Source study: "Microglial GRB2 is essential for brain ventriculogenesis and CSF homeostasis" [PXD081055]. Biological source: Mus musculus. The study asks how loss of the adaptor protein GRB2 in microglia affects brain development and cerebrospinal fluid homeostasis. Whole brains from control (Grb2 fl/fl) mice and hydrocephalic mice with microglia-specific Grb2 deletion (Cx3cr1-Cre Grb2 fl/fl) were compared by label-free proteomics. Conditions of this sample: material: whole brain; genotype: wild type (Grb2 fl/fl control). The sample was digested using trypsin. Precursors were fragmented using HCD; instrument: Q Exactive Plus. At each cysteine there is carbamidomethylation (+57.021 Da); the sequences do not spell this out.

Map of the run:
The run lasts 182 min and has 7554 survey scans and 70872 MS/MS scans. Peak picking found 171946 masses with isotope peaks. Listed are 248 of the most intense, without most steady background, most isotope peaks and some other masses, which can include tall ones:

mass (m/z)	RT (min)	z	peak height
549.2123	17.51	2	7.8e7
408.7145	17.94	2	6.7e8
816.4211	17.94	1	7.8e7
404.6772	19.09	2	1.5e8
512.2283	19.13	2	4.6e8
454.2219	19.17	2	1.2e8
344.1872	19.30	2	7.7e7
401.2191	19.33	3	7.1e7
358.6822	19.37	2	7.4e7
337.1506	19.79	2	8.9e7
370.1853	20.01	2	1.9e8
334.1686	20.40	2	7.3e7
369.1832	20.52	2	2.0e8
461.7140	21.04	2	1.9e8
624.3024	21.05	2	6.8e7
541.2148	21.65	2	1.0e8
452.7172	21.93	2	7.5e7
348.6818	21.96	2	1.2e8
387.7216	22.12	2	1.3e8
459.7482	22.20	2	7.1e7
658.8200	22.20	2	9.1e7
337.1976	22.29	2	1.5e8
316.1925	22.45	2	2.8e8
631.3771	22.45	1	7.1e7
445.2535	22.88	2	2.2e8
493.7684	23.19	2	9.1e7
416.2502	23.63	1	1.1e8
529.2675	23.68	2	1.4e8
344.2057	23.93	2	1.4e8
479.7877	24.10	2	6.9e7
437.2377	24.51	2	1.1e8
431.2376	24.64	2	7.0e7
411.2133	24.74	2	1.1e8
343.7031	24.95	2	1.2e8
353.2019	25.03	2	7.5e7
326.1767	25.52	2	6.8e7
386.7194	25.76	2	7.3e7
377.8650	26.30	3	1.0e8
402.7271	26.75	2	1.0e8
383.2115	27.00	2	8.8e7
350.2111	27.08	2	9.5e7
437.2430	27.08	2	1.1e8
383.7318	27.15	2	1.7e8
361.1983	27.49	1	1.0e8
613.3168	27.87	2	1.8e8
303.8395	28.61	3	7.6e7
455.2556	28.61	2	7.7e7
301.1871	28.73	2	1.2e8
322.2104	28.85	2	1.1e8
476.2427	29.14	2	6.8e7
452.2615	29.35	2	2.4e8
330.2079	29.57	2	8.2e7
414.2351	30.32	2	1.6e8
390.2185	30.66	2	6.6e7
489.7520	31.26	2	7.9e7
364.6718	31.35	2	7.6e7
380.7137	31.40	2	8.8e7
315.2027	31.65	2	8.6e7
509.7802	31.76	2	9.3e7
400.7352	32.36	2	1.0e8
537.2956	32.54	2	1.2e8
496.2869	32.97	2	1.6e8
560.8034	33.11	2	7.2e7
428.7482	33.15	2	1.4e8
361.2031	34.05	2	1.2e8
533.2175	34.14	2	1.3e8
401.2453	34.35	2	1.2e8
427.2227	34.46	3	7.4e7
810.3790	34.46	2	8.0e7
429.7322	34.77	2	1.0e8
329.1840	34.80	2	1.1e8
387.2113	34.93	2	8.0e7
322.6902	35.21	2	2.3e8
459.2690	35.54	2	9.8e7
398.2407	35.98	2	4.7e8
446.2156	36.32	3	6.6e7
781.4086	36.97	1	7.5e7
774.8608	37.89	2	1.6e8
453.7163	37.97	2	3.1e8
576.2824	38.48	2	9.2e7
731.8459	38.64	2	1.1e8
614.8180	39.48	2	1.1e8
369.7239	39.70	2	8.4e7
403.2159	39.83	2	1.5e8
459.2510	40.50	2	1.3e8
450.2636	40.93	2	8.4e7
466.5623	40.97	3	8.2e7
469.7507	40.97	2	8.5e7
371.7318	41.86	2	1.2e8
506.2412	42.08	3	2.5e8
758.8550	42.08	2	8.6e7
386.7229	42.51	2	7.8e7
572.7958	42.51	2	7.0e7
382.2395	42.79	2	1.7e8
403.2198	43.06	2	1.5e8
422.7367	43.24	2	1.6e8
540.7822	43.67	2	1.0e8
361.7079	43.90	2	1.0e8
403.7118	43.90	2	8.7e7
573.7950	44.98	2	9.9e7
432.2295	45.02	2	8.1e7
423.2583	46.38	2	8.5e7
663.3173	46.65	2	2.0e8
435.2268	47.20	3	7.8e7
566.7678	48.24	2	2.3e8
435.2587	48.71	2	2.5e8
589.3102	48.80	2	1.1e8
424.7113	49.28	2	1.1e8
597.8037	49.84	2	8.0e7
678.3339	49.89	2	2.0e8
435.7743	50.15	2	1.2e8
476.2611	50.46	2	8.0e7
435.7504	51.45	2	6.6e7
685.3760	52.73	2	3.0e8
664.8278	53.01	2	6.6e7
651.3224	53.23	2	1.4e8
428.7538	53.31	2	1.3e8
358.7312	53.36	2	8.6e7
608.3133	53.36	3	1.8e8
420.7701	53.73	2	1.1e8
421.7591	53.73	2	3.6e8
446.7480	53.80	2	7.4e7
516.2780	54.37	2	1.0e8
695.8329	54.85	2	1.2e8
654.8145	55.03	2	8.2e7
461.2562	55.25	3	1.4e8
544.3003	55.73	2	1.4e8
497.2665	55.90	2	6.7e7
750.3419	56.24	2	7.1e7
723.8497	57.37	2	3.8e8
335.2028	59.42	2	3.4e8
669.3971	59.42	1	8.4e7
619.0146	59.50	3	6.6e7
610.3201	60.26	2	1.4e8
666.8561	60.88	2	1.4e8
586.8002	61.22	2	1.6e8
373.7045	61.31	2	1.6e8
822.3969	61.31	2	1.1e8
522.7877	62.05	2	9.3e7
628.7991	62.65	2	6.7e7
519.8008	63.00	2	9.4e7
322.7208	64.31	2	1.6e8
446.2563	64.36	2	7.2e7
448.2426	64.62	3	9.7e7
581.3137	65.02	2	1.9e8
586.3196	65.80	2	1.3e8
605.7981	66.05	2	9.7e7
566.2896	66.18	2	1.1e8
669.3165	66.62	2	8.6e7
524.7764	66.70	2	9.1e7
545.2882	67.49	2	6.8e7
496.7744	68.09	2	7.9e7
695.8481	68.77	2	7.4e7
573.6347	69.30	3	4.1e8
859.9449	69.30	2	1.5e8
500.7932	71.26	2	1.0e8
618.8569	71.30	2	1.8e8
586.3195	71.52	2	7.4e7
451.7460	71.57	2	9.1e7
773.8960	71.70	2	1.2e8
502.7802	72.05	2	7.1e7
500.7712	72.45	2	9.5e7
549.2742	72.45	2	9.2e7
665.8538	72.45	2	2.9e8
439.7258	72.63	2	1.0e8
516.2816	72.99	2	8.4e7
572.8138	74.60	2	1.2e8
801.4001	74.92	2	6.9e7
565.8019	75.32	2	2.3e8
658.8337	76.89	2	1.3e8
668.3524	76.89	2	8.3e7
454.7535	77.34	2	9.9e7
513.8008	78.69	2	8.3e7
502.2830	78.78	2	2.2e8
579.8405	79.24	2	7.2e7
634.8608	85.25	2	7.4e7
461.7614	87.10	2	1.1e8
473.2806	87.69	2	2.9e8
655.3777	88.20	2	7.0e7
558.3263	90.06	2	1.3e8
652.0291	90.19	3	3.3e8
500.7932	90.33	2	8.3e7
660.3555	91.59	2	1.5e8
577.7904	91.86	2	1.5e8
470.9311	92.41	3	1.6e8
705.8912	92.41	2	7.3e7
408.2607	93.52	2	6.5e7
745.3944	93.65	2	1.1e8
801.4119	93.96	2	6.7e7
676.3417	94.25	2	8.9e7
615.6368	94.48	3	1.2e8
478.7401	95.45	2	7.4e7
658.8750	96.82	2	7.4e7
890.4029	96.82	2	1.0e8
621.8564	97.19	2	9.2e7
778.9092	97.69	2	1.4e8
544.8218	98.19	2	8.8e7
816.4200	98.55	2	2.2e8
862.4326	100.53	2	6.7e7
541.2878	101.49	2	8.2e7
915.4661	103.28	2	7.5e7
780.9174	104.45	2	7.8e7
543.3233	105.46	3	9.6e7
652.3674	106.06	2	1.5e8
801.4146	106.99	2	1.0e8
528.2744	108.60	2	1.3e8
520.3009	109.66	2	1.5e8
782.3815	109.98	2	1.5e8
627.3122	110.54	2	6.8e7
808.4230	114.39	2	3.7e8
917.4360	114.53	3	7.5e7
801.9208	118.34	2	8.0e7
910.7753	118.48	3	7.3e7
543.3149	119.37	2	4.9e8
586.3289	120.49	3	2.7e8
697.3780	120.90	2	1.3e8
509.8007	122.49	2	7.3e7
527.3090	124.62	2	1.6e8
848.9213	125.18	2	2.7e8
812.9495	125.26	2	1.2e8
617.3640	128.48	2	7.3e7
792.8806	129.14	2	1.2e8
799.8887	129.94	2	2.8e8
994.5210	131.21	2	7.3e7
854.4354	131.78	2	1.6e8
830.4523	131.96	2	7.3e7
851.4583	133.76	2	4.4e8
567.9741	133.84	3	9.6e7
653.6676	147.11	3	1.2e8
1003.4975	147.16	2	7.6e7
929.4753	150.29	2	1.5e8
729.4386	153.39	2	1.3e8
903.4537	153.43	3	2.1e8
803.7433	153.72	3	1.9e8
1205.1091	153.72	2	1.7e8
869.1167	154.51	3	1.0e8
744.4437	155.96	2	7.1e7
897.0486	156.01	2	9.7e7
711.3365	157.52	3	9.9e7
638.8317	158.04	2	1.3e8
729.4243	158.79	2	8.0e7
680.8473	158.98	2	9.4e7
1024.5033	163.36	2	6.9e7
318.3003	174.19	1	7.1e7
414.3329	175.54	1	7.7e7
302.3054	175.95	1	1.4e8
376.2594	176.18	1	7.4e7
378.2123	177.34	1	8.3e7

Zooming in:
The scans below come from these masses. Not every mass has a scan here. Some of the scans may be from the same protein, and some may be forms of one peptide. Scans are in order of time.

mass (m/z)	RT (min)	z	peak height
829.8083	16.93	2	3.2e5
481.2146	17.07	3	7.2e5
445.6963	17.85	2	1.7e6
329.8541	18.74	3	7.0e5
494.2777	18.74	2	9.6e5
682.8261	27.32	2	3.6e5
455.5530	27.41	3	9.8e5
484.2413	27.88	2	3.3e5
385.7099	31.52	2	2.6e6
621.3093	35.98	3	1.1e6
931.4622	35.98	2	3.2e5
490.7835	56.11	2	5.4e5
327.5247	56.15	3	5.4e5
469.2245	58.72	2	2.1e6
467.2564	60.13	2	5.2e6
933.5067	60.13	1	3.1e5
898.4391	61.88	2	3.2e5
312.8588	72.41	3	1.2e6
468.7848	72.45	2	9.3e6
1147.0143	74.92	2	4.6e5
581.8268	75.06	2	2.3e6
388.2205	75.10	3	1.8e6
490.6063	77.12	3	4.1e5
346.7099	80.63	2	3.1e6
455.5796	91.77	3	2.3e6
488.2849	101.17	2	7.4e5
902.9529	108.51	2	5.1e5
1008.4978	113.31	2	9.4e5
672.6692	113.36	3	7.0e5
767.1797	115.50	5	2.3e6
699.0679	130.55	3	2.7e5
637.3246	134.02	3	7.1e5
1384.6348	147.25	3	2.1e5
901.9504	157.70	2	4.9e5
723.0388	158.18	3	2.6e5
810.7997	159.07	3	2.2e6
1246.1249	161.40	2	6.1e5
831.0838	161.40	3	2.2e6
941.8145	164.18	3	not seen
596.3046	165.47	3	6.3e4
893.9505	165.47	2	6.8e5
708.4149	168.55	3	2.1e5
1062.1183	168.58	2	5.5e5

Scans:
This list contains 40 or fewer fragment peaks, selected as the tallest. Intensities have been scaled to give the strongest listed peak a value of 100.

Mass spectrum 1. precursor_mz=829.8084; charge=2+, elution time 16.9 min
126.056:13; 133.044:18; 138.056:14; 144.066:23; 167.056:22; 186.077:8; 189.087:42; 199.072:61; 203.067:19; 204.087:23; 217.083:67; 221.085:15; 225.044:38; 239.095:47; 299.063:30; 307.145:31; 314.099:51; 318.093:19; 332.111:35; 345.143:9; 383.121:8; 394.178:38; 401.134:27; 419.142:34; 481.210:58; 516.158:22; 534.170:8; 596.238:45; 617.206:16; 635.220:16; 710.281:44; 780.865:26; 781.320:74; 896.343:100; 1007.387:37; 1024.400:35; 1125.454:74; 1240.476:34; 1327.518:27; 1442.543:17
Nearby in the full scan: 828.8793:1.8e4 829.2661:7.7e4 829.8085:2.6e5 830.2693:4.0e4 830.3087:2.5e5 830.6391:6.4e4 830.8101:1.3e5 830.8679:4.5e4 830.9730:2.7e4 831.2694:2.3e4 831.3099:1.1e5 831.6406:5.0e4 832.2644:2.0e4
Sequence: DTDSDTQDANDSSCK
Conf.: 0.99
Other candidates: none close
Fragment assignments: imm. C(cam) at 133.044, a2+ at 189.087, b2-H2O+ at 199.072, int(DS) at 203.067, b2+ at 217.083, y2+ at 307.145, b3-H2O+ at 314.099, int(DSD) at 318.093, b3+ at 332.111, int(DTQ) at 345.143, y3+ at 394.178, b4-H2O+ at 401.134, b4+ at 419.142, y4+ at 481.210, b5-H2O+ at 516.158, b5+ at 534.170, y5+ at 596.238, b6-H2O+ at 617.206, b6+ at 635.220, y6+ at 710.281, y7+ at 781.320, y8+ at 896.343, y9-NH3+ at 1007.387, y9+ at 1024.400, y10+ at 1125.454, y11+ at 1240.476, y12+ at 1327.518, y13+ at 1442.543

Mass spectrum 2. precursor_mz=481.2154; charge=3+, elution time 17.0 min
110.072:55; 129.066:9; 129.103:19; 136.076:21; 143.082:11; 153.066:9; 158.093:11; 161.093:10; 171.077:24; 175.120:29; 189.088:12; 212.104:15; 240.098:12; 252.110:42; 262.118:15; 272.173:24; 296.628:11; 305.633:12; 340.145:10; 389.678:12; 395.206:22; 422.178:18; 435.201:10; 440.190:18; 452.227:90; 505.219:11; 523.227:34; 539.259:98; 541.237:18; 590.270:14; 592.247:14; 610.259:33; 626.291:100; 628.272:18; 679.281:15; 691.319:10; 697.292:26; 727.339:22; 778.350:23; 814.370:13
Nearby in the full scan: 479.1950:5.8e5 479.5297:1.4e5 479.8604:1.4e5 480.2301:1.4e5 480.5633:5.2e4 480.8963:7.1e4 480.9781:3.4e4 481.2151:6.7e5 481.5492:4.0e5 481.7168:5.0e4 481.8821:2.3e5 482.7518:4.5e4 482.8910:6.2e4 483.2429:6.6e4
Sequence: HNSTTSSTSSGGYR
Conf.: 0.99
Other candidates: none close
Fragment assignments: imm. H at 110.072, imm. Y at 136.076, y1-NH3+ at 158.093, int(ST-CO) at 161.093, int(ST-H2O) at 171.077, y1+ at 175.120, int(ST) at 189.088, b2+ at 252.110, b5-H2O++ at 262.118, b6-H2O++ at 305.633, y3+ at 395.206, b4-H2O+ at 422.178, y4-NH3+ at 435.201, b4+ at 440.190, y4+ at 452.227, b5-H2O+ at 523.227, y5+ at 539.259, b5+ at 541.237, b6-H2O+ at 610.259, y6+ at 626.291, b6+ at 628.272, b7-H2O+ at 697.292, y7+ at 727.339, y8+ at 814.370

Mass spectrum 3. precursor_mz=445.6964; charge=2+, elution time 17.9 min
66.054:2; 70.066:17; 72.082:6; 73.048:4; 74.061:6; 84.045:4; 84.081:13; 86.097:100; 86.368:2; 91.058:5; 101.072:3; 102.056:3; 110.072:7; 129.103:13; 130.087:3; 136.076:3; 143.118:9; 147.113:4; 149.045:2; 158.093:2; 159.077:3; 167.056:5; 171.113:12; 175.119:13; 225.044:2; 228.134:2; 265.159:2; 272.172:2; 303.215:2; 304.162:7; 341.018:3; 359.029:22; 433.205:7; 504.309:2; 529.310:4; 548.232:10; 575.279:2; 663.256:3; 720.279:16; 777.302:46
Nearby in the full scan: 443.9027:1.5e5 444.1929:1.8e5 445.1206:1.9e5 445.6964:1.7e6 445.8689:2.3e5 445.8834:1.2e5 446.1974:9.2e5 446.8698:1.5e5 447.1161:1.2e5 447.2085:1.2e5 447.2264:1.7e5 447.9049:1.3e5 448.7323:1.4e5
Sequence: LGGDDEER
Conf.: 0.99
Other candidates: none close
Fragment assignments: imm. E-H2O at 84.045, imm. L/I at 86.097, imm. E at 102.056, a2+ at 143.118, y1-NH3+ at 158.093, b2+ at 171.113, y1+ at 175.119, b3+ at 228.134, y2+ at 304.162, y3+ at 433.205, y4+ at 548.232, y5+ at 663.256, y6+ at 720.279, y7+ at 777.302

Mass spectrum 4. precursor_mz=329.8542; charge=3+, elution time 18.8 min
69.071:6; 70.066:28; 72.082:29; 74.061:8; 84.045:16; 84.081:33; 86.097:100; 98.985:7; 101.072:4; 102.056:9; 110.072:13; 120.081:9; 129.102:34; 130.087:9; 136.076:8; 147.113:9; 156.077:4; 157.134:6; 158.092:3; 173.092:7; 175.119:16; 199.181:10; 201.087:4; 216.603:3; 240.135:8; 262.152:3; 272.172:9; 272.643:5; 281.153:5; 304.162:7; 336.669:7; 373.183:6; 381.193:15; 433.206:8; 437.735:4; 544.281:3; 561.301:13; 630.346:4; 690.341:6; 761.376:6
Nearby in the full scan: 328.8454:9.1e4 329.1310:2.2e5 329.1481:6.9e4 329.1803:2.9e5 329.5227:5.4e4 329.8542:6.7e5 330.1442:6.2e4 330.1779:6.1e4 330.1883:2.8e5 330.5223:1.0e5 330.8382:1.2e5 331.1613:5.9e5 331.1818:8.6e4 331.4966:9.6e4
Sequence: IIAEKEER
Conf.: 0.99
Other candidates: none close
Fragment assignments: imm. E-H2O at 84.045, imm. K-NH3 at 84.081, imm. L/I at 86.097, imm. E at 102.056, y1-NH3+ at 158.092, int(AE-CO) at 173.092, y1+ at 175.119, a2+ at 199.181, int(AE) at 201.087, y4-NH3++ at 272.643, y4++ at 281.153, y2+ at 304.162, y5-H2O++ at 336.669, y6++ at 381.193, y3+ at 433.206, y7++ at 437.735, y4+ at 561.301, y5+ at 690.341, y6+ at 761.376

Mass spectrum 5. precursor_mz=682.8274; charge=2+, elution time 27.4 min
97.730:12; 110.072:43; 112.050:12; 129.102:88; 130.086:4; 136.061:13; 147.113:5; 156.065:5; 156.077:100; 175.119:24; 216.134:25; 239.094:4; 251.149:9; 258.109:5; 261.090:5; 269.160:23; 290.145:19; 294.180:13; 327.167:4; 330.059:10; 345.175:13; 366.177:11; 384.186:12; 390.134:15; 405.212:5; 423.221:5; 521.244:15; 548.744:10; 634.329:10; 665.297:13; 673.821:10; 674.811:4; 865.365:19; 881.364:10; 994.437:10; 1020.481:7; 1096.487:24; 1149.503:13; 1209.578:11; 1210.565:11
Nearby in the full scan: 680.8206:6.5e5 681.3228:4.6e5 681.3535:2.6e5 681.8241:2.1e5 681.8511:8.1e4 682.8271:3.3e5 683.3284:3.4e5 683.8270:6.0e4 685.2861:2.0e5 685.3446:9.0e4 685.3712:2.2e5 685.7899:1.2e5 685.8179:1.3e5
Sequence: SKEEQELHDIH
Conf.: 0.99
Other candidates: none close
Fragment assignments: imm. H at 110.072, y1+ at 156.077, b2+ at 216.134, y2-H2O+ at 251.149, int(EQ) at 258.109, y2+ at 269.160, b3-H2O+ at 327.167, b3+ at 345.175, y3-H2O+ at 366.177, y3+ at 384.186, y4+ at 521.244, b9++ at 548.744, y5+ at 634.329, prec-H2O++ at 673.821, y8+ at 1020.481, b9+ at 1096.487, y9+ at 1149.503, b10+ at 1209.578

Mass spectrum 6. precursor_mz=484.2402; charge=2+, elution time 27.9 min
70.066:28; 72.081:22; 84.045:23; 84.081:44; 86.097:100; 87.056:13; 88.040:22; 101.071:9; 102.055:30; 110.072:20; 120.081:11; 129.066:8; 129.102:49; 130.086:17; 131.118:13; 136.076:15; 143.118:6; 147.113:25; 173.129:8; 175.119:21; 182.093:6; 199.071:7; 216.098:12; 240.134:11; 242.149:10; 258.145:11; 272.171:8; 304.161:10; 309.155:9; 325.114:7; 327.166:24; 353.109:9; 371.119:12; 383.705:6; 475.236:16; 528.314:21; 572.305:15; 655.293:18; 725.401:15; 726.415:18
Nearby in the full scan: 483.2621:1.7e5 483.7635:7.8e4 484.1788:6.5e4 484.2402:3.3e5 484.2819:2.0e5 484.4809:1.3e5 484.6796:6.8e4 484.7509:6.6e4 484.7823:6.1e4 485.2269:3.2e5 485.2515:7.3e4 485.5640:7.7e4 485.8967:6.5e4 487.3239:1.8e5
Sequence: QAISEYEK
Conf.: 0.90
Other candidates: none close
Fragment assignments: imm. E-H2O at 84.045, imm. K-NH3 at 84.081, imm. L/I at 86.097, a1+ at 101.071, imm. E at 102.055, y1-H2O+ at 129.102, y1-NH3+ at 130.086, imm. Y at 136.076, y1+ at 147.113, b2-H2O+ at 182.093, y2-H2O+ at 258.145, prec-H2O++ at 475.236, y5+ at 655.293

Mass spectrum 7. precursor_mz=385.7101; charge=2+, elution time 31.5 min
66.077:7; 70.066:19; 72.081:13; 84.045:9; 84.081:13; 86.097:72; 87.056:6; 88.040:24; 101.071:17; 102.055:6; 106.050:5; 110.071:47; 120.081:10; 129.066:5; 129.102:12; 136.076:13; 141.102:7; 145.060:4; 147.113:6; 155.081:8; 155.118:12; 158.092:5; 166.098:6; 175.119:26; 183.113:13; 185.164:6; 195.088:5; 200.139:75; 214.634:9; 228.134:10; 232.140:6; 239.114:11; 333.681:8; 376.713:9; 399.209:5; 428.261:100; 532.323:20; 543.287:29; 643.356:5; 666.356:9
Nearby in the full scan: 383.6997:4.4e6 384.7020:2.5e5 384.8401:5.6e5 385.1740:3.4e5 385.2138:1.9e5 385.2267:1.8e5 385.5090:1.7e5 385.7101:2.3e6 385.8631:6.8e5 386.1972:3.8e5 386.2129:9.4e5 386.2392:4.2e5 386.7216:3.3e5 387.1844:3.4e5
Sequence: NIDPVGR
Conf.: 0.90
Other candidates: none close
Fragment assignments: imm. P at 70.066, imm. V at 72.081, imm. L/I at 86.097, a1+ at 87.056, imm. D at 88.040, y1-NH3+ at 158.092, y1+ at 175.119, a2+ at 200.139, y4++ at 214.634, b2+ at 228.134, y2+ at 232.140, y4+ at 428.261, y5+ at 543.287

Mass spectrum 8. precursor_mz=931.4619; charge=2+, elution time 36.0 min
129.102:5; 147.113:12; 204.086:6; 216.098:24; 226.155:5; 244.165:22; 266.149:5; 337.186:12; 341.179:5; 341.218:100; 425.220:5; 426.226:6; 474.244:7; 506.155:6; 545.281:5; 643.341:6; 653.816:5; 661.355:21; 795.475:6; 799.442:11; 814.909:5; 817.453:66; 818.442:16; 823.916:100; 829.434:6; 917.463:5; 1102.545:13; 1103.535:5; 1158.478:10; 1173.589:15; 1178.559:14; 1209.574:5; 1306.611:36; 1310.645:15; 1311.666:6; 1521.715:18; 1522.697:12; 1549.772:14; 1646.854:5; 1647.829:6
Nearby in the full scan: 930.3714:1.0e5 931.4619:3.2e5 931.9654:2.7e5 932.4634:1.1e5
Sequence: SQPPAAHAGQVYGEQPPK
Conf.: 0.99
Other candidates: none close
Fragment assignments: y1-H2O+ at 129.102, y1+ at 147.113, b2+ at 216.098, y2-H2O+ at 226.155, y2+ at 244.165, int(PPA) at 266.149, int(PPAA) at 337.186, y3+ at 341.218, int(PPAAH) at 474.244, int(PPAAHA) at 545.281, y16-H2O++ at 814.909, y16++ at 823.916, y8+ at 917.463, y10+ at 1102.545, y11+ at 1173.589, y12+ at 1310.645, b15+ at 1521.715, y15+ at 1549.772

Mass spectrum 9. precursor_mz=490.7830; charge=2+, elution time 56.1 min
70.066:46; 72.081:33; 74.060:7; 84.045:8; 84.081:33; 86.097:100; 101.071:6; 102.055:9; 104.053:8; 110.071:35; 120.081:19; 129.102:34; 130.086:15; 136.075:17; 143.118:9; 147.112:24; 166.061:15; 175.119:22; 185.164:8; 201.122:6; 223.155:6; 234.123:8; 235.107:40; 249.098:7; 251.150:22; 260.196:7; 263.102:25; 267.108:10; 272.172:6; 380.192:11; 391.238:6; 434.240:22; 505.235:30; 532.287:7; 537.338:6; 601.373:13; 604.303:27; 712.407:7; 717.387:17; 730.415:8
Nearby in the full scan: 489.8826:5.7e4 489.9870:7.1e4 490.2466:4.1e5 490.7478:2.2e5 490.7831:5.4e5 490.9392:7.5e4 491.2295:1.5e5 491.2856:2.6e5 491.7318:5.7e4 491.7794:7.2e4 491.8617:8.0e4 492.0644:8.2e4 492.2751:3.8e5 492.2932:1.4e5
Sequence: IHEPIMLK
Conf.: 0.99
Other candidates: none close
Fragment assignments: imm. P at 70.066, imm. E-H2O at 84.045, imm. K-NH3 at 84.081, imm. L/I at 86.097, imm. E at 102.055, imm. M at 104.053, imm. H at 110.071, y1-H2O+ at 129.102, y1-NH3+ at 130.086, y1+ at 147.112, a2+ at 223.155, int(HE-H2O) at 249.098, b2+ at 251.150, y2+ at 260.196, int(HE) at 267.108, b3+ at 380.192, y3+ at 391.238, y7++ at 434.240, y5+ at 601.373, y6-H2O+ at 712.407, y6+ at 730.415

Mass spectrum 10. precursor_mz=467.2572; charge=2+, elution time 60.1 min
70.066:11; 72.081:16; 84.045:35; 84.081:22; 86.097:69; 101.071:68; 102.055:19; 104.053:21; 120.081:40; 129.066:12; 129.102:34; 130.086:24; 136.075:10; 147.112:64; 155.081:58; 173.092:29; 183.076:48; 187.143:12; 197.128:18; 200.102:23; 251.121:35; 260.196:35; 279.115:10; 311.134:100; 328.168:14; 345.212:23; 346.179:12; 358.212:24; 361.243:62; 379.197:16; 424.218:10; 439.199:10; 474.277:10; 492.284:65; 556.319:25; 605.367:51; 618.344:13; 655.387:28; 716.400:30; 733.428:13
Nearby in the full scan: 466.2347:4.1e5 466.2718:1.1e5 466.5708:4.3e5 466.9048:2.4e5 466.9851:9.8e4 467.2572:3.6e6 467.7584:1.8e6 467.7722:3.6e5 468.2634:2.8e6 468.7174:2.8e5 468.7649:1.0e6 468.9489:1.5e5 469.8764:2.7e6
Sequence: EAQLMTLK
Conf.: 0.99
Other candidates: none close
Fragment assignments: imm. E-H2O at 84.045, imm. K-NH3 at 84.081, imm. L/I at 86.097, imm. Q at 101.071, a1+ at 102.055, imm. M at 104.053, y1-H2O+ at 129.102, y1-NH3+ at 130.086, y1+ at 147.112, a2+ at 173.092, b2-H2O+ at 183.076, int(AQ) at 200.102, y2+ at 260.196, b3-H2O+ at 311.134, int(LMT-H2O) at 328.168, int(LMT) at 346.179, y6-H2O++ at 358.212, y3+ at 361.243, b4-H2O+ at 424.218, y4-H2O+ at 474.277, y4+ at 492.284, y5+ at 605.367, y6-NH3+ at 716.400, y6+ at 733.428

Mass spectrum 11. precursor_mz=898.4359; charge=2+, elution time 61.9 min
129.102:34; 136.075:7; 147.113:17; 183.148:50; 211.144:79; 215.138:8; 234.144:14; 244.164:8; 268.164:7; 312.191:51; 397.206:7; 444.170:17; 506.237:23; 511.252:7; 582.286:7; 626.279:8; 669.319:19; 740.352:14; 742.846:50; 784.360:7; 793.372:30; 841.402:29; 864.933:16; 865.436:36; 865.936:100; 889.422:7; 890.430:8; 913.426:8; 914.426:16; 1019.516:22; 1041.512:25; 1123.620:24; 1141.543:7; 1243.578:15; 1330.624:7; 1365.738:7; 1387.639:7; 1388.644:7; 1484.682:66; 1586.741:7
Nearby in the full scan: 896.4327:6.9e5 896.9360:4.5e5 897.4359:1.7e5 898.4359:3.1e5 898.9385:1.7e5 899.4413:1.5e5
Sequence: PLTPGSSDSLTASANYSK
Conf.: 0.99
Other candidates: none close
Fragment assignments: y1-H2O+ at 129.102, imm. Y at 136.075, y1+ at 147.113, a2+ at 183.148, b2+ at 211.144, int(LT) at 215.138, y2+ at 234.144, b3+ at 312.191, y3+ at 397.206, int(PGSSD) at 444.170, y4+ at 511.252, y5+ at 582.286, y6+ at 669.319, y7+ at 740.352, y15++ at 742.846, y16-H2O++ at 784.360, y16++ at 793.372, y8+ at 841.402, prec-H2O++ at 889.422, y10+ at 1041.512, y12+ at 1243.578, y13+ at 1330.624, y14+ at 1387.639, y14+ isotope at 1388.644, y15+ at 1484.682

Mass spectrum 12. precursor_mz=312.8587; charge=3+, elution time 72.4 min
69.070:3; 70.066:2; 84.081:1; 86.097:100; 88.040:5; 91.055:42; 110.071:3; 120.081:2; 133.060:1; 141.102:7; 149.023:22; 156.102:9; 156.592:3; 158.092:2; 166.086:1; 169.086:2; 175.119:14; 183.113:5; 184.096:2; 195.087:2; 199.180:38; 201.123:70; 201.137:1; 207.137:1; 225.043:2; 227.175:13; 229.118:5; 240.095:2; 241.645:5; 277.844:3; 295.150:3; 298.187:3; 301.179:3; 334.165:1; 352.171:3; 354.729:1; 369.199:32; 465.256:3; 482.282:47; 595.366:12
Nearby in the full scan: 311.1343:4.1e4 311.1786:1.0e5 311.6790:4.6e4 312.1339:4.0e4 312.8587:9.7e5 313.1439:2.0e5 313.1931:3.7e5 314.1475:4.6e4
Sequence: DILLIGHR
Conf.: 0.99
Other candidates: none close
Fragment assignments: imm. L/I at 86.097, a1+ at 88.040, imm. H at 110.071, y2++ at 156.592, y1-NH3+ at 158.092, y1+ at 175.119, int(GH) at 195.087, int(IL-CO) at 199.180, a2+ at 201.123, int(IL) at 227.175, b2+ at 229.118, y4++ at 241.645, y2-NH3+ at 295.150, y5++ at 298.187, y3-NH3+ at 352.171, y6++ at 354.729, y3+ at 369.199, y4-NH3+ at 465.256, y4+ at 482.282, y5+ at 595.366

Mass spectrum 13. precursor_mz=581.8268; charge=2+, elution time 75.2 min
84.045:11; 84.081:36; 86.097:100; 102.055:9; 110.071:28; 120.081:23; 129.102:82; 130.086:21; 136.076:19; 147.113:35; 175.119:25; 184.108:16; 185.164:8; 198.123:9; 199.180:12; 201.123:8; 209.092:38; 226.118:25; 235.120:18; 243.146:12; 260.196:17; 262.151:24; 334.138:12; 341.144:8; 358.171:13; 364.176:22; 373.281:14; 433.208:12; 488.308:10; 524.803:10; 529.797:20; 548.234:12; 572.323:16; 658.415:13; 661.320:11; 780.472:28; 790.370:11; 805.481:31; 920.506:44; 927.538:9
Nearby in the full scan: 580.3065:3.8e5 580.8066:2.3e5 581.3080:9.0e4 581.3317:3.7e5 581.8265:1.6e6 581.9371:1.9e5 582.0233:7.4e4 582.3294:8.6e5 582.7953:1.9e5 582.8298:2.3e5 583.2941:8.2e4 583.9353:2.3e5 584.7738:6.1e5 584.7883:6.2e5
Sequence: NKDFAVDIIK
Conf.: 0.99
Other candidates: none close
Fragment assignments: imm. K-NH3 at 84.081, imm. L/I at 86.097, imm. F at 120.081, y1-H2O+ at 129.102, y1-NH3+ at 130.086, y1+ at 147.113, b2-NH3+ at 226.118, b2+ at 243.146, y2+ at 260.196, int(DFA) at 334.138, b3-NH3+ at 341.144, b3+ at 358.171, y3+ at 373.281, int(DFAV) at 433.208, y4+ at 488.308, y9++ at 524.803, y6+ at 658.415, b7+ at 790.370, y7+ at 805.481, y8+ at 920.506

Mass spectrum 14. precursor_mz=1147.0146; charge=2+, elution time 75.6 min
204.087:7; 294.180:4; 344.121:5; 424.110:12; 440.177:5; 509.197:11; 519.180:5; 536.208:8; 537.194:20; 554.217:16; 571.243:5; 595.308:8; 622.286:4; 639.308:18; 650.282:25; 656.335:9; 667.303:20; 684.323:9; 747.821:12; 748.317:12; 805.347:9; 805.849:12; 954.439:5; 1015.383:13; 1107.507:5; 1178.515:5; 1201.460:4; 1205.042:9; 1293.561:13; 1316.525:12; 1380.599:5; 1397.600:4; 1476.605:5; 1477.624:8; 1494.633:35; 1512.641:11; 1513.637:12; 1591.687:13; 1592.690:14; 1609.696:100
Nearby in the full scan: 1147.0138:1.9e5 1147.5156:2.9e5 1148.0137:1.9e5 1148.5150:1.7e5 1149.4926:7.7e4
Sequence: LNDNGGLPPVSVDTEESHDSNP
Conf.: 0.60
Other candidates: none close
Fragment assignments: int(PPV) at 294.180, int(NDN) at 344.121, b4-NH3+ at 440.177, b6-NH3+ at 554.217, b6+ at 571.243, int(PPVSVD) at 595.308, a7+ at 656.335, b7-NH3+ at 667.303, b7+ at 684.323, y14-H2O++ at 747.821, y14-NH3++ at 748.317, y15++ at 805.347, y15++ isotope at 805.849, y9+ at 1015.383, y12+ at 1316.525, y13-H2O+ at 1397.600, y14-H2O+ at 1494.633, y14+ at 1512.641, y14+ isotope at 1513.637, y15-H2O+ at 1591.687, y15-NH3+ at 1592.690, y15+ at 1609.696

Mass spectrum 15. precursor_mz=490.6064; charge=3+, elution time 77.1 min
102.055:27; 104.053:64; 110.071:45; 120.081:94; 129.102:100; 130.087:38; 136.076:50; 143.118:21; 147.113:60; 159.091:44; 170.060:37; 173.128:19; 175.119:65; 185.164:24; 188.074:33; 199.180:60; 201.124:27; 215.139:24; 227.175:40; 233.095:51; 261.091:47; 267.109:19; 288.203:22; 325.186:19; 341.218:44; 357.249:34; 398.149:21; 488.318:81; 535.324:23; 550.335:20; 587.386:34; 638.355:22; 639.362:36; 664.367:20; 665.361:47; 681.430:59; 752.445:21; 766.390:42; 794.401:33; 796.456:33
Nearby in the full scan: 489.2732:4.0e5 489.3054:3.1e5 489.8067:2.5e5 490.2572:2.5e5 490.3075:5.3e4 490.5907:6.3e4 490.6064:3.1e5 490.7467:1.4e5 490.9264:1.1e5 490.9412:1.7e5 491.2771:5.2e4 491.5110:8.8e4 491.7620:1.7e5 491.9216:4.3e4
Sequence: MEIATKDPLNPIK
Conf.: 0.90
Other candidates: none close
Fragment assignments: imm. E at 102.055, imm. M at 104.053, y1-H2O+ at 129.102, y1-NH3+ at 130.087, y1+ at 147.113, a2+ at 233.095, b2+ at 261.091, int(PLN) at 325.186, y6++ at 341.218, y3+ at 357.249, int(PLNPI) at 535.324, y6+ at 681.430, y7+ at 796.456

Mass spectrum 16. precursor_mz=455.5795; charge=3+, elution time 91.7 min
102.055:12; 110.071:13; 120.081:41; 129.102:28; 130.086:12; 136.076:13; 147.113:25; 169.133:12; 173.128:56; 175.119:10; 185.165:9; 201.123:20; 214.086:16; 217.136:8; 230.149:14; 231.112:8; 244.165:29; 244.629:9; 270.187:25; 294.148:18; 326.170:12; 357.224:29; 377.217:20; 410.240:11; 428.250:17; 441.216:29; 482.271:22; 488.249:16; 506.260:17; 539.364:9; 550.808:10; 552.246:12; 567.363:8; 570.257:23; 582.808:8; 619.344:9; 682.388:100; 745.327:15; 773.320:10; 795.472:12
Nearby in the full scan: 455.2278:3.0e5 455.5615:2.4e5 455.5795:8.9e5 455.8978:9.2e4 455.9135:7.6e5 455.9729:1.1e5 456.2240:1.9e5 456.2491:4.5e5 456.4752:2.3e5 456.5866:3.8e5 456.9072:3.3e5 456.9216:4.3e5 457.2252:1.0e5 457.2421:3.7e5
Sequence: SLRPLDIEFM(+15.99)K
Conf.: 0.50
Other candidates: SLRPLDLEFM(+15.99)K (0.50)
Leucine and isoleucine cannot be told apart here.
Fragment assignments, taking the likeliest candidate: imm. E at 102.055, imm. F at 120.081, y1-H2O+ at 129.102, y1-NH3+ at 130.086, y1+ at 147.113, a2+ at 173.128, b2+ at 201.123, y2-CH4SO+ at 230.149, y2+ at 294.148, int(PLD) at 326.170, b3+ at 357.224, y3-CH4SO+ at 377.217, y3+ at 441.216, int(RPLD) at 482.271, y4-CH4SO+ at 506.260, a5+ at 539.364, y9-CH4SO++ at 550.808, y4-H2O+ at 552.246, b5+ at 567.363, y4+ at 570.257, y9++ at 582.808, y5-CH4SO+ at 619.344, b6+ at 682.388, b7+ at 795.472

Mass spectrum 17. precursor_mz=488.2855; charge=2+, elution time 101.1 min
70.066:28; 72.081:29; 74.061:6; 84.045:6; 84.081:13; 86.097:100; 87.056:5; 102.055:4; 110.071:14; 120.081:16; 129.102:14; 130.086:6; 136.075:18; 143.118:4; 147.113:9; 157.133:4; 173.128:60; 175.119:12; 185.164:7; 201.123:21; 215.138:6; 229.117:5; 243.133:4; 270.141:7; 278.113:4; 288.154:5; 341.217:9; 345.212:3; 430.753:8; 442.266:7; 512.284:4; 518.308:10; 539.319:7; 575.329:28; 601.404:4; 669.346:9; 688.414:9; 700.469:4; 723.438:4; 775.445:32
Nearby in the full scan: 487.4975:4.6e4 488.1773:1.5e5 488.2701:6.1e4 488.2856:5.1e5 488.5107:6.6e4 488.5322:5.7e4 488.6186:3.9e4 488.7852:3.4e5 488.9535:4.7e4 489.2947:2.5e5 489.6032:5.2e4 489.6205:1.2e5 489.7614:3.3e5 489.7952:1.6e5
Sequence: SLSLGPVFR
Conf.: 0.99
Other candidates: none close
Fragment assignments: imm. P at 70.066, imm. V at 72.081, imm. L/I at 86.097, imm. F at 120.081, a2+ at 173.128, y1+ at 175.119, b2+ at 201.123, b3-H2O+ at 270.141, b3+ at 288.154, y4+ at 518.308, y5+ at 575.329, y6+ at 688.414, y7+ at 775.445

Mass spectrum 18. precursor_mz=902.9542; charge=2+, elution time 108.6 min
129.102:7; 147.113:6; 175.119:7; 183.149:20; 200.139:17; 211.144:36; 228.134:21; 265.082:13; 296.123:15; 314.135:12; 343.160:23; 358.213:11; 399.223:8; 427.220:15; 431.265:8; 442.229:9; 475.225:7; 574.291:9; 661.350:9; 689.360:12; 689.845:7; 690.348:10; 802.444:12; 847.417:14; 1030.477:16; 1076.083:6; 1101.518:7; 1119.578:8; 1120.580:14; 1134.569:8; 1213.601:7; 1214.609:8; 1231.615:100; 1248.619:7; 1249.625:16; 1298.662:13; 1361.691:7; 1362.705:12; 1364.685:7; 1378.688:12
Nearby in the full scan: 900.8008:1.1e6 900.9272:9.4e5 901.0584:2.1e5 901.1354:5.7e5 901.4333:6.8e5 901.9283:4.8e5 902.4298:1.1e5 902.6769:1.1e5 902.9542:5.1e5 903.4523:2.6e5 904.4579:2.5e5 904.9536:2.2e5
Sequence: DTPLFPSSLGEGEIQSK
Conf.: 0.90
Other candidates: none close
Fragment assignments: y1-H2O+ at 129.102, y1+ at 147.113, b3-H2O+ at 296.123, b3+ at 314.135, int(PLF) at 358.213, a4+ at 399.223, b4+ at 427.220, int(PSSLG) at 442.229, b5+ at 574.291, y6+ at 661.350, y13++ at 689.845, y13++ isotope at 690.348, y8+ at 847.417, y11+ at 1134.569, y12-H2O+ at 1213.601, y12-H2O+ isotope at 1214.609, y12+ at 1231.615, y13+ at 1378.688

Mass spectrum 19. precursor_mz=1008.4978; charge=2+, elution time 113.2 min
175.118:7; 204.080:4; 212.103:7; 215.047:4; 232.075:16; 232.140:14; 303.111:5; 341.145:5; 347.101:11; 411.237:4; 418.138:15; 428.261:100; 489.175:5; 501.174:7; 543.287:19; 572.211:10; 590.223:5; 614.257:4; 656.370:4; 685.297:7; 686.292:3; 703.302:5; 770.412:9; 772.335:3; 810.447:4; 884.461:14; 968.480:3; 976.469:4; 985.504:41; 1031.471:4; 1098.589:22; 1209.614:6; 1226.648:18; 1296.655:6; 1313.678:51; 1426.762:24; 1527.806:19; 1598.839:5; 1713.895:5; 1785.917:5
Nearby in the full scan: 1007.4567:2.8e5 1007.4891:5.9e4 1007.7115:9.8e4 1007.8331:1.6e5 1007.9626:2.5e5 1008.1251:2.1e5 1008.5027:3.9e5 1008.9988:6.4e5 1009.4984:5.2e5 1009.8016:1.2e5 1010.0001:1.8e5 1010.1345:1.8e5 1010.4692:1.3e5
Against scan 7, this peptide measures about 1245.58 Da heavier. Recurring here: that scan's y1+, y2+, y4+ and y5+.
Sequence: ACADATLSQITNNIDPVGR
Conf.: 0.99
Other candidates: none close
Fragment assignments: y1+ at 175.118, a2+ at 204.080, b2+ at 232.075, y2+ at 232.140, b3+ at 303.111, int(CAD) at 347.101, y4-NH3+ at 411.237, b4+ at 418.138, y4+ at 428.261, b5+ at 489.175, y5+ at 543.287, b6-H2O+ at 572.211, b6+ at 590.223, y6+ at 656.370, b7-H2O+ at 685.297, b7+ at 703.302, y7+ at 770.412, b8-H2O+ at 772.335, y8+ at 884.461, y9-NH3+ at 968.480, y9+ at 985.504, b10+ at 1031.471, y10+ at 1098.589, y11-NH3+ at 1209.614, y11+ at 1226.648, y12-NH3+ at 1296.655, y12+ at 1313.678, y13+ at 1426.762, y14+ at 1527.806, y15+ at 1598.839

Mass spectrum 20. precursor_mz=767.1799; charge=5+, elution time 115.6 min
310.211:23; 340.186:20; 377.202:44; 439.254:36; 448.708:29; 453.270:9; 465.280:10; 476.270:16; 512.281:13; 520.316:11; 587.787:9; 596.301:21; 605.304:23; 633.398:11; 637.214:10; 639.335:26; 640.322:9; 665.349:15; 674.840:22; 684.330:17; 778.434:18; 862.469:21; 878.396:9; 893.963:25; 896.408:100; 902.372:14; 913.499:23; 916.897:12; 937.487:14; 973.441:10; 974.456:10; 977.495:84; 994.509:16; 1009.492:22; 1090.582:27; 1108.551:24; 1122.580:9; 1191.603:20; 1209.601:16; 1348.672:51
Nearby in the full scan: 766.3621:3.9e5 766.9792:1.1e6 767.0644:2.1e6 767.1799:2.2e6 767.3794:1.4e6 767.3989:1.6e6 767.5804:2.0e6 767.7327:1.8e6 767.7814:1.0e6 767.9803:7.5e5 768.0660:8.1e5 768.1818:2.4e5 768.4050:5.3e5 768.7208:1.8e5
Sequence: none found

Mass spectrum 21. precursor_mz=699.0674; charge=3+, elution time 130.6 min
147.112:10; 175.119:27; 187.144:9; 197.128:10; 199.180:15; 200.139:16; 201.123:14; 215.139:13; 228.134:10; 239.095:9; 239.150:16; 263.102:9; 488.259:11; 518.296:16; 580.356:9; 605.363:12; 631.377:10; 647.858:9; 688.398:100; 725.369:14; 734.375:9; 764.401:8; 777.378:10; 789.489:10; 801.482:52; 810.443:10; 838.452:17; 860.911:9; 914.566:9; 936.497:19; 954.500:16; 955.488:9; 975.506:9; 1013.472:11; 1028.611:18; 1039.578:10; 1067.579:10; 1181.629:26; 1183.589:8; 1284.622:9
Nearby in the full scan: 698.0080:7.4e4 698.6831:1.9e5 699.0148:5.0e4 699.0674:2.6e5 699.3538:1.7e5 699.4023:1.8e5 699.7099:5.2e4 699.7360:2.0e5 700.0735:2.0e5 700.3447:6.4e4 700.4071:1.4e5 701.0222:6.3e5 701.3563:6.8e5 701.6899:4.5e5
Sequence: VRPLNTEGSLNLLGLETIR
Conf.: 0.99
Other candidates: none close
Fragment assignments: y1+ at 175.119, int(TI-CO) at 187.144, int(TI-H2O) at 197.128, int(LN-CO) at 200.139, int(SL) at 201.123, int(TI) at 215.139, int(LN) at 228.134, b2-NH3+ at 239.150, y4+ at 518.296, b5+ at 580.356, y5+ at 631.377, b12++ at 647.858, y6+ at 688.398, y7+ at 801.482, b7+ at 810.443, y8+ at 914.566, b9-H2O+ at 936.497, b9+ at 954.500, y9+ at 1028.611, b10+ at 1067.579, b11+ at 1181.629

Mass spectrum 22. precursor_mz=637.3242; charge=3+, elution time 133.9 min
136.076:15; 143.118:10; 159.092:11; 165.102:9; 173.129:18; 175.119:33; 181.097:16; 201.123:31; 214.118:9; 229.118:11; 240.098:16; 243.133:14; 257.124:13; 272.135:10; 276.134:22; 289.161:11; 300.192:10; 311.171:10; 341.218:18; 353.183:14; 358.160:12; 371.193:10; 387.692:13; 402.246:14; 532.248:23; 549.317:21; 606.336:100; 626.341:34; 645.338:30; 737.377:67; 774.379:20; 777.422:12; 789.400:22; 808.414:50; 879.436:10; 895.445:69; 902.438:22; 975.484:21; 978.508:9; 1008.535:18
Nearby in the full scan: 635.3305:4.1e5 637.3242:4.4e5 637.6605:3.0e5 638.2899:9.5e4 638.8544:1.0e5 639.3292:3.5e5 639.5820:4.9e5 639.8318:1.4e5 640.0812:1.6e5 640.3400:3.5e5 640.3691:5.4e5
Sequence: FQQQLEQLSAMGFLNR
Conf.: 0.99
Other candidates: none close
Fragment assignments: int(LS-CO) at 173.129, y1+ at 175.119, int(LS) at 201.123, int(LE) at 243.133, int(QQ) at 257.124, y2-NH3+ at 272.135, b2+ at 276.134, y2+ at 289.161, int(QLE-H2O) at 353.183, int(QLE) at 371.193, y3+ at 402.246, b4+ at 532.248, y4+ at 549.317, y5+ at 606.336, b5+ at 645.338, y6+ at 737.377, b6+ at 774.379, y7+ at 808.414, y8+ at 895.445, b7+ at 902.438, y9+ at 1008.535

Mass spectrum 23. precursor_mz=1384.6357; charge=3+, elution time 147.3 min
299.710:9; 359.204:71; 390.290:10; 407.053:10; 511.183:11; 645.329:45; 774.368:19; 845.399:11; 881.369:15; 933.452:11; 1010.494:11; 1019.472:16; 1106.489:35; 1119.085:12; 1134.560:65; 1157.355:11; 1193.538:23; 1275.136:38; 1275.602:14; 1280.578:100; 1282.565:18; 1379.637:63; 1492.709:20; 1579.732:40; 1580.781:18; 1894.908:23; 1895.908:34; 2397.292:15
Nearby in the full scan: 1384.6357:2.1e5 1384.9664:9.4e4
Sequence: MYTDIQEPM(+15.99)LNAAQEQFGGNPFASLVSSSSSAEGTQPSR with an M+3 precursor
Conf.: 0.85
Other candidates: none close
Fragment assignments: y3+ at 359.204, b4+ at 511.183, y6+ at 645.329, y7+ at 774.368, y8+ at 845.399, b7+ at 881.369, y10+ at 1019.472, y11+ at 1106.489, y12+ at 1193.538, y13+ at 1280.578, y14+ at 1379.637, y15+ at 1492.709, y16+ at 1579.732, y19+ at 1894.908, y19+ isotope at 1895.908

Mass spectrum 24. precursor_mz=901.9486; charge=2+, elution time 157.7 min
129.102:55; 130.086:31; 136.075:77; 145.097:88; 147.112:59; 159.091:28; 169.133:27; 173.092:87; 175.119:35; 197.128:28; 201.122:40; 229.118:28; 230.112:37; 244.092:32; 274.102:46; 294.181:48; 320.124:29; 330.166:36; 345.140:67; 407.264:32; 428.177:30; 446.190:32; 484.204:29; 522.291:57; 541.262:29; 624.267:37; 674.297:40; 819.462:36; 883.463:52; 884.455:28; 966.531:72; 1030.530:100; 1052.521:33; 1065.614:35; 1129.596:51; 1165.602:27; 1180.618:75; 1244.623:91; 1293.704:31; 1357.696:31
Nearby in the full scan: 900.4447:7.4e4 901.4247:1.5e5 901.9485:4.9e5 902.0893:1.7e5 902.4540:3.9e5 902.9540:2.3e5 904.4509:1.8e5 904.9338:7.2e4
Sequence: TAGDTLDVFTM(+15.99)IDIFK
Conf.: 0.99
Other candidates: none close
Fragment assignments: y1-H2O+ at 129.102, y1-NH3+ at 130.086, a2+ at 145.097, y1+ at 147.112, b2+ at 173.092, int(LD-CO) at 201.122, int(LD) at 229.118, b3+ at 230.112, int(AGD) at 244.092, int(GDT) at 274.102, y2+ at 294.181, int(DTL) at 330.166, b4+ at 345.140, y3+ at 407.264, b5-H2O+ at 428.177, b5+ at 446.190, y4+ at 522.291, b6-H2O+ at 541.262, b7+ at 674.297, y7-CH4SO+ at 819.462, y7+ at 883.463, y8-CH4SO+ at 966.531, y8+ at 1030.530, y9+ at 1129.596, y10-CH4SO+ at 1180.618, y10+ at 1244.623, y11-CH4SO+ at 1293.704, y11+ at 1357.696

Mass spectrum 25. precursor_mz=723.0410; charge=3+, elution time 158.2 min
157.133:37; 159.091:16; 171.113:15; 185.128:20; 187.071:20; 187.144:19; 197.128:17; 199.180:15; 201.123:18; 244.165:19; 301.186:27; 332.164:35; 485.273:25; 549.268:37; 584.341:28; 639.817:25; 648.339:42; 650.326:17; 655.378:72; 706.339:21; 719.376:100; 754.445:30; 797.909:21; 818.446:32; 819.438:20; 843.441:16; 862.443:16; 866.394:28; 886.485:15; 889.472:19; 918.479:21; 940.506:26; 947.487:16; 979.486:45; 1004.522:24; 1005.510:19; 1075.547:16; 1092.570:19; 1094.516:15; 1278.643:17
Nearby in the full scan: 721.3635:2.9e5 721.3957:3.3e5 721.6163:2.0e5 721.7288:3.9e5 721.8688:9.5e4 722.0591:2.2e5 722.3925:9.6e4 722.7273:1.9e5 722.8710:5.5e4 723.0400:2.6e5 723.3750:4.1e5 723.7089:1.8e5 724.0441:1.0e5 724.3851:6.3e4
Sequence: IAQYKRECPSIFAWEIR
Conf.: 0.45
Other candidates: none close
Fragment assignments: a2+ at 157.133, imm. W at 159.091, b2+ at 185.128, y10++ at 639.817, b7+ at 889.472, y8-NH3+ at 1004.522, y10+ at 1278.643

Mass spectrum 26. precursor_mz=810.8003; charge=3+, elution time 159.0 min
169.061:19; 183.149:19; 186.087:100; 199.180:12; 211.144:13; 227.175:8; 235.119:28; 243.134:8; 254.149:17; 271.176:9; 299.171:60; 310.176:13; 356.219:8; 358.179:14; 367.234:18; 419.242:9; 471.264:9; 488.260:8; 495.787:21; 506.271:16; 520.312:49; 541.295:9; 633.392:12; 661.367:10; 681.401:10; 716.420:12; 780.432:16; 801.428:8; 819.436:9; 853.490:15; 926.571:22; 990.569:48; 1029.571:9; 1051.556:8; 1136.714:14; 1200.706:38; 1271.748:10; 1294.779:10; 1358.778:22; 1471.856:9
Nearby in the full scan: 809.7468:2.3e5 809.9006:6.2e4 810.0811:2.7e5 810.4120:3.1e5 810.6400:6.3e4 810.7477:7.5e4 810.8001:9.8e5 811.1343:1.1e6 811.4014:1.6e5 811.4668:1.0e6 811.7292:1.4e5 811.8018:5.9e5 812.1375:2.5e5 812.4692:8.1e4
Sequence: ANLLEIAPHLSAPLPIM(+15.99)LPLYK
Conf.: 0.99
Other candidates: none close
Fragment assignments: b2-NH3+ at 169.061, int(PL-CO) at 183.149, b2+ at 186.087, int(LL-CO) at 199.180, int(PL) at 211.144, int(LL) at 227.175, int(PH) at 235.119, int(LE) at 243.134, a3+ at 271.176, b3+ at 299.171, y2+ at 310.176, int(LLE) at 356.219, int(PIM(+15.99)) at 358.179, int(IAPH) at 419.242, b9-H2O++ at 471.264, y8++ at 495.787, int(PHLSA) at 506.271, y4+ at 520.312, b5+ at 541.295, y5+ at 633.392, int(PLPIM(+15.99)L) at 681.401, y6+ at 780.432, y15++ at 853.490, y8-CH4SO+ at 926.571, y8+ at 990.569, y10-CH4SO+ at 1136.714, y10+ at 1200.706, y11+ at 1271.748, y12-CH4SO+ at 1294.779, y12+ at 1358.778, y13+ at 1471.856

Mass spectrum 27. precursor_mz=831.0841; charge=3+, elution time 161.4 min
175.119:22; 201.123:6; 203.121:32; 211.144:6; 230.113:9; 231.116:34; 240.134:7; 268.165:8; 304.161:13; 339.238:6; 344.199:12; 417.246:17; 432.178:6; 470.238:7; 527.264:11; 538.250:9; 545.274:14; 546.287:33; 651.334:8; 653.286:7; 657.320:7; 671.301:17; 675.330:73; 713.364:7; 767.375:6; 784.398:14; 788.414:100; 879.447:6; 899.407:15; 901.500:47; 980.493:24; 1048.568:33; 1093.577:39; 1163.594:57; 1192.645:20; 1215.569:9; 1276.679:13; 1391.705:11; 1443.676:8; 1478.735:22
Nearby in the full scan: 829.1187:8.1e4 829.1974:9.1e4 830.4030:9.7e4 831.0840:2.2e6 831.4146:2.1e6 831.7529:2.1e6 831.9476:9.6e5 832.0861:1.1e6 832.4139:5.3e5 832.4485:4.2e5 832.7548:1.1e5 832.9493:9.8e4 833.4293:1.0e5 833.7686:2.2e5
Sequence: MVISNPAATQSDIDFLIEEIER
Conf.: 0.99
Other candidates: none close
Fragment assignments: y1+ at 175.119, int(IS) at 201.123, a2+ at 203.121, int(TQ) at 230.113, b2+ at 231.116, int(PAA) at 240.134, y2+ at 304.161, b3+ at 344.199, y3+ at 417.246, b5-H2O+ at 527.264, b5+ at 545.274, y4+ at 546.287, y5-H2O+ at 657.320, y5+ at 675.330, b7+ at 713.364, b8-NH3+ at 767.375, b8+ at 784.398, y6+ at 788.414, y7+ at 901.500, y8+ at 1048.568, y9+ at 1163.594, b12+ at 1215.569, y10+ at 1276.679, y11+ at 1391.705, b14+ at 1443.676, y12+ at 1478.735

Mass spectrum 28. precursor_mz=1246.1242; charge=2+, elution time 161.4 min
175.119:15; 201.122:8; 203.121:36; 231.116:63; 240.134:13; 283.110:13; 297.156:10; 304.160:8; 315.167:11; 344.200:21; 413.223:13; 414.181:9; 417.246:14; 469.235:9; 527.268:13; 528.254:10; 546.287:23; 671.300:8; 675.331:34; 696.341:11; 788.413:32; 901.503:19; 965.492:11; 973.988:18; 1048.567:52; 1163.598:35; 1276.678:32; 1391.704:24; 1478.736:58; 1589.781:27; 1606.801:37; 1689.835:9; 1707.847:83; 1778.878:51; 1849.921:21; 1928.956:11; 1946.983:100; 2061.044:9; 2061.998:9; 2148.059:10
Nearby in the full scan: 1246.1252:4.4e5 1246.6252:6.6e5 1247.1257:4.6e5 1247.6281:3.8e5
The same neutral mass as scan 27, in a different charge state and at about the same time. Shared peaks include that scan's y5+, y6+, y7+, y8+, y9+, y10+, y11+ and y12+.
Sequence: MVISNPAATQSDIDFLIEEIER
Conf.: 0.99
Other candidates: none close
Fragment assignments: y1+ at 175.119, int(IS) at 201.122, a2+ at 203.121, b2+ at 231.116, int(PAA) at 240.134, int(ISN-H2O) at 297.156, y2+ at 304.160, int(ISN) at 315.167, b3+ at 344.200, b4-H2O+ at 413.223, y3+ at 417.246, b5-H2O+ at 527.268, b5-NH3+ at 528.254, y4+ at 546.287, y5+ at 675.331, b7-NH3+ at 696.341, y6+ at 788.413, y7+ at 901.503, y17++ at 973.988, y8+ at 1048.567, y9+ at 1163.598, y10+ at 1276.678, y11+ at 1391.704, y12+ at 1478.736, y13-NH3+ at 1589.781, y13+ at 1606.801, y14-H2O+ at 1689.835, y14+ at 1707.847, y15+ at 1778.878, y16+ at 1849.921, y17+ at 1946.983, y19+ at 2148.059

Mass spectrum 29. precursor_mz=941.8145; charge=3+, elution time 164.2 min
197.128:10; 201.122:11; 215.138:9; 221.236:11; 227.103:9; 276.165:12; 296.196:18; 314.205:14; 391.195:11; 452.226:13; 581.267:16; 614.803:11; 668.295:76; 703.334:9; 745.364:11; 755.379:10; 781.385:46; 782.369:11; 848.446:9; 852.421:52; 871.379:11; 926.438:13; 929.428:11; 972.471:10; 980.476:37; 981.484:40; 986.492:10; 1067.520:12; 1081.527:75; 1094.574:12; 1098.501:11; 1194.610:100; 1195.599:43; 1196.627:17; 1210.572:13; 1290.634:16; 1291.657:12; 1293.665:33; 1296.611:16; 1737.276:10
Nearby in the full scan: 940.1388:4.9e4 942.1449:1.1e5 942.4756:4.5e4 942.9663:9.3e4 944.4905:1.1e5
Sequence: LSIVDDEATLNGMGLVITQALSEYNR with an M+1 precursor
Conf.: 0.90
Other candidates: none close
Fragment assignments: int(TL-H2O) at 197.128, b2+ at 201.122, int(TL) at 215.138, b3-H2O+ at 296.196, b3+ at 314.205, y6++ at 391.195, y3+ at 452.226, y4+ at 581.267, y5+ at 668.295, y6+ at 781.385, y7+ at 852.421, b9-H2O+ at 926.438, y8+ at 980.476, y8+ isotope at 981.484, y9+ at 1081.527, y10+ at 1194.610, y11+ at 1293.665

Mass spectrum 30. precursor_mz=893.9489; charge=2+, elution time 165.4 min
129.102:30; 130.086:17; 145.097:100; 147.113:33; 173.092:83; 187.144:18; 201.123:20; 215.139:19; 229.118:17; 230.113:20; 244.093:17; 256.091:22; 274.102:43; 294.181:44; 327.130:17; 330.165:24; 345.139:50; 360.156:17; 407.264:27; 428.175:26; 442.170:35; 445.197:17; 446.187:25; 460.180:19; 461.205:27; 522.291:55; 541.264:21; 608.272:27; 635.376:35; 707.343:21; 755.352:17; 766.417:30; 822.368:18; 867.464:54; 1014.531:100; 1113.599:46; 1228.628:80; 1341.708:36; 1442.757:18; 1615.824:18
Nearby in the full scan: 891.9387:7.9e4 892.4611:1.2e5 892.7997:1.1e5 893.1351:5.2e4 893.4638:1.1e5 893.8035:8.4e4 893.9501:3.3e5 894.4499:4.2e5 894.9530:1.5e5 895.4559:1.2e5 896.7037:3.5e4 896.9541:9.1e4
Compared with scan 24, this peptide measures about 16.00 Da lighter. The peaks in common include that scan's b2+, b3+, b4+, b5+, y1+, y2+, y3+ and y4+. Shifted by that mass: that scan's y7+ to 867.464, y8+ to 1014.531, y9+ to 1113.599, y10+ to 1228.628, y11+ to 1341.708.
Sequence: TAGDTLDVFTMIDIFK
Conf.: 0.99
Other candidates: none close
Fragment assignments: y1-H2O+ at 129.102, y1-NH3+ at 130.086, a2+ at 145.097, y1+ at 147.113, b2+ at 173.092, int(TL-CO) at 187.144, int(LD-CO) at 201.123, int(TL) at 215.139, int(LD) at 229.118, b3+ at 230.113, int(AGD) at 244.093, int(GDT-H2O) at 256.091, int(GDT) at 274.102, y2+ at 294.181, b4-H2O+ at 327.130, int(DTL) at 330.165, b4+ at 345.139, int(MID) at 360.156, y3+ at 407.264, b5-H2O+ at 428.175, b5+ at 446.187, int(TMID) at 461.205, y4+ at 522.291, b6-H2O+ at 541.264, y5+ at 635.376, b8-H2O+ at 755.352, y6+ at 766.417, y7+ at 867.464, y8+ at 1014.531, y9+ at 1113.599, y10+ at 1228.628, y11+ at 1341.708, y12+ at 1442.757

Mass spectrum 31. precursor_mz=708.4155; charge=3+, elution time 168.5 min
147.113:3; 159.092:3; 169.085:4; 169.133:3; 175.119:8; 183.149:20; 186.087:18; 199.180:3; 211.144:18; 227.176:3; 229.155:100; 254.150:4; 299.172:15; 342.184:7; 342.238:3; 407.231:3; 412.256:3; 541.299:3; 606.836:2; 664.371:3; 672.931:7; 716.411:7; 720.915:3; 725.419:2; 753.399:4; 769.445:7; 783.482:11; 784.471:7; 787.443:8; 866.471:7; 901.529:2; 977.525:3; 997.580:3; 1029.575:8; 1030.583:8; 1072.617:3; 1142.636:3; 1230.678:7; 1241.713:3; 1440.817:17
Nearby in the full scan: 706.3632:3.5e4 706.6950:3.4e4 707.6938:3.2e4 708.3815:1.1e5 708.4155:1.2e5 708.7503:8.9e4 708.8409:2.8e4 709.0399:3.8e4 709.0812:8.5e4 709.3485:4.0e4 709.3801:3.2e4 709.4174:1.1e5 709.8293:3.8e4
Against scan 26, the neutral mass is about 307.15 Da lighter. Shared peaks include that scan's b2+, b3+ and b5+.
Sequence: ANLLEIAPHLSAPLPIMLPL
Conf.: 0.99
Other candidates: none close
Fragment assignments: b2+ at 186.087, int(LL-CO) at 199.180, y2-H2O+ at 211.144, int(LL) at 227.176, y2+ at 229.155, b3+ at 299.172, int(PIM) at 342.184, y3+ at 342.238, b4+ at 412.256, b5+ at 541.299, b12-H2O++ at 606.836, b13++ at 664.371, b14++ at 720.915, b7+ at 725.419, b15++ at 769.445, b10+ at 1072.617, b12+ at 1230.678, b14+ at 1440.817

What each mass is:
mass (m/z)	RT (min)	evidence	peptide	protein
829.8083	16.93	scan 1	DTDSDTQDANDSSCK	Dlgap4
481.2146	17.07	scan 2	HNSTTSSTSSGGYR	Abi1
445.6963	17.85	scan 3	LGGDDEER	Eif3a
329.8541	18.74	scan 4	IIAEKEER	Gabbr1
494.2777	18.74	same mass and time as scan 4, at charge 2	IIAEKEER	Gabbr1
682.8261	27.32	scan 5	SKEEQELHDIH	Gpm6a
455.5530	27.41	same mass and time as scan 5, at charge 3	SKEEQELHDIH	Gpm6a
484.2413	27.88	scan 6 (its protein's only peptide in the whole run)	QAISEYEK	Map9 (rests on one peptide)
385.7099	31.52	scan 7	NIDPVGR	Gnb1
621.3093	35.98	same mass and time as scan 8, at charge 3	SQPPAAHAGQVYGEQPPK	Caskin1
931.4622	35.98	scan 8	SQPPAAHAGQVYGEQPPK	Caskin1
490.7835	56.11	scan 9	IHEPIMLK	Eif3a
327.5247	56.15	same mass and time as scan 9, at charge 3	IHEPIMLK	Eif3a
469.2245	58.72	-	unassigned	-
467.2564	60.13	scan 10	EAQLMTLK	Gpd2
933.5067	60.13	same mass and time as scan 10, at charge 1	EAQLMTLK	Gpd2
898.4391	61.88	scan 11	PLTPGSSDSLTASANYSK	Trio
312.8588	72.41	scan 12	DILLIGHR	Pitpnc1
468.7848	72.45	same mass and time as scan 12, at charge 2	DILLIGHR	Pitpnc1
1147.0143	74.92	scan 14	LNDNGGLPPVSVDTEESHDSNP (uncertain)	Septin3, if the peptide is right
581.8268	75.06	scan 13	NKDFAVDIIK	Ppa1
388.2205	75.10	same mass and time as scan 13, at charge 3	NKDFAVDIIK	Ppa1
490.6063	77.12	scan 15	MEIATKDPLNPIK	Ppa1
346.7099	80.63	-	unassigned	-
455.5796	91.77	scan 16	SLRPLDIEFM(+15.99)K (I or L uncertain)	Septin3 (or a close relative)
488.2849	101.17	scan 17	SLSLGPVFR	Ripor1
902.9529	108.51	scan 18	DTPLFPSSLGEGEIQSK	Garnl3
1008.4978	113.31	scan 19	ACADATLSQITNNIDPVGR	Gnb1
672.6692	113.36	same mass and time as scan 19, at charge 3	ACADATLSQITNNIDPVGR	Gnb1
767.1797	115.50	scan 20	unassigned	-
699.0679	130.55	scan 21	VRPLNTEGSLNLLGLETIR	Cdc42bpa
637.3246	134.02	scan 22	FQQQLEQLSAMGFLNR	Ubqln1
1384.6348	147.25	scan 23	MYTDIQEPM(+15.99)LNAAQEQFGGNPFASLVSSSSSAEGTQPSR with an M+3 precursor	Ubqln1
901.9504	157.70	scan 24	TAGDTLDVFTM(+15.99)IDIFK	Gpm6a
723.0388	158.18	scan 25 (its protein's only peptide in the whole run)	IAQYKRECPSIFAWEIR (only a guess)	Pax6, if the peptide is right (rests on one peptide)
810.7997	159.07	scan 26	ANLLEIAPHLSAPLPIM(+15.99)LPLYK	Gpd2
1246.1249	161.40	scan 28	MVISNPAATQSDIDFLIEEIER	Gad1
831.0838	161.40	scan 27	MVISNPAATQSDIDFLIEEIER	Gad1
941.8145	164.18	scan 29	LSIVDDEATLNGMGLVITQALSEYNR with an M+1 precursor	Armh3
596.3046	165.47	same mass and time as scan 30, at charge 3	TAGDTLDVFTMIDIFK	Gpm6a
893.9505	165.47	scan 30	TAGDTLDVFTMIDIFK	Gpm6a
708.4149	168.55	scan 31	ANLLEIAPHLSAPLPIMLPL	Gpd2
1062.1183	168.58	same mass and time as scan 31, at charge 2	ANLLEIAPHLSAPLPIMLPL	Gpd2

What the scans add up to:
- Scans 3 and 9: 2 peptides of Eukaryotic translation initiation factor 3 subunit A (Eif3a, P23116). These scans cover residues 46-53 and 939-946 of its 1344 residues.
- Scans 5, 24 and 30: 2 peptides of Neuronal membrane glycoprotein M6-a (Gpm6a, P35802). These scans cover residues 67-82 and 256-266 of its 278 residues.
- Scans 7 and 19: 2 peptides of Guanine nucleotide-binding protein G(I)/G(S)/G(T) subunit beta-1 (Gnb1, P62874). These scans cover residues 24-42 of its 340 residues.
- Scans 10, 26 and 31: 3 peptides of Glycerol-3-phosphate dehydrogenase, mitochondrial (Gpd2, Q64521). These scans cover residues 58-65 and 145-166 of its 727 residues.
- Scans 13 and 15: 2 peptides of Inorganic pyrophosphatase (Ppa1, Q9D819). These scans cover residues 58-70 and 212-221 of its 289 residues.
- Scans 22 and 23: 2 peptides of Ubiquilin-1 (Ubqln1, Q8R317). These scans cover residues 266-304 and 540-555 of its 582 residues.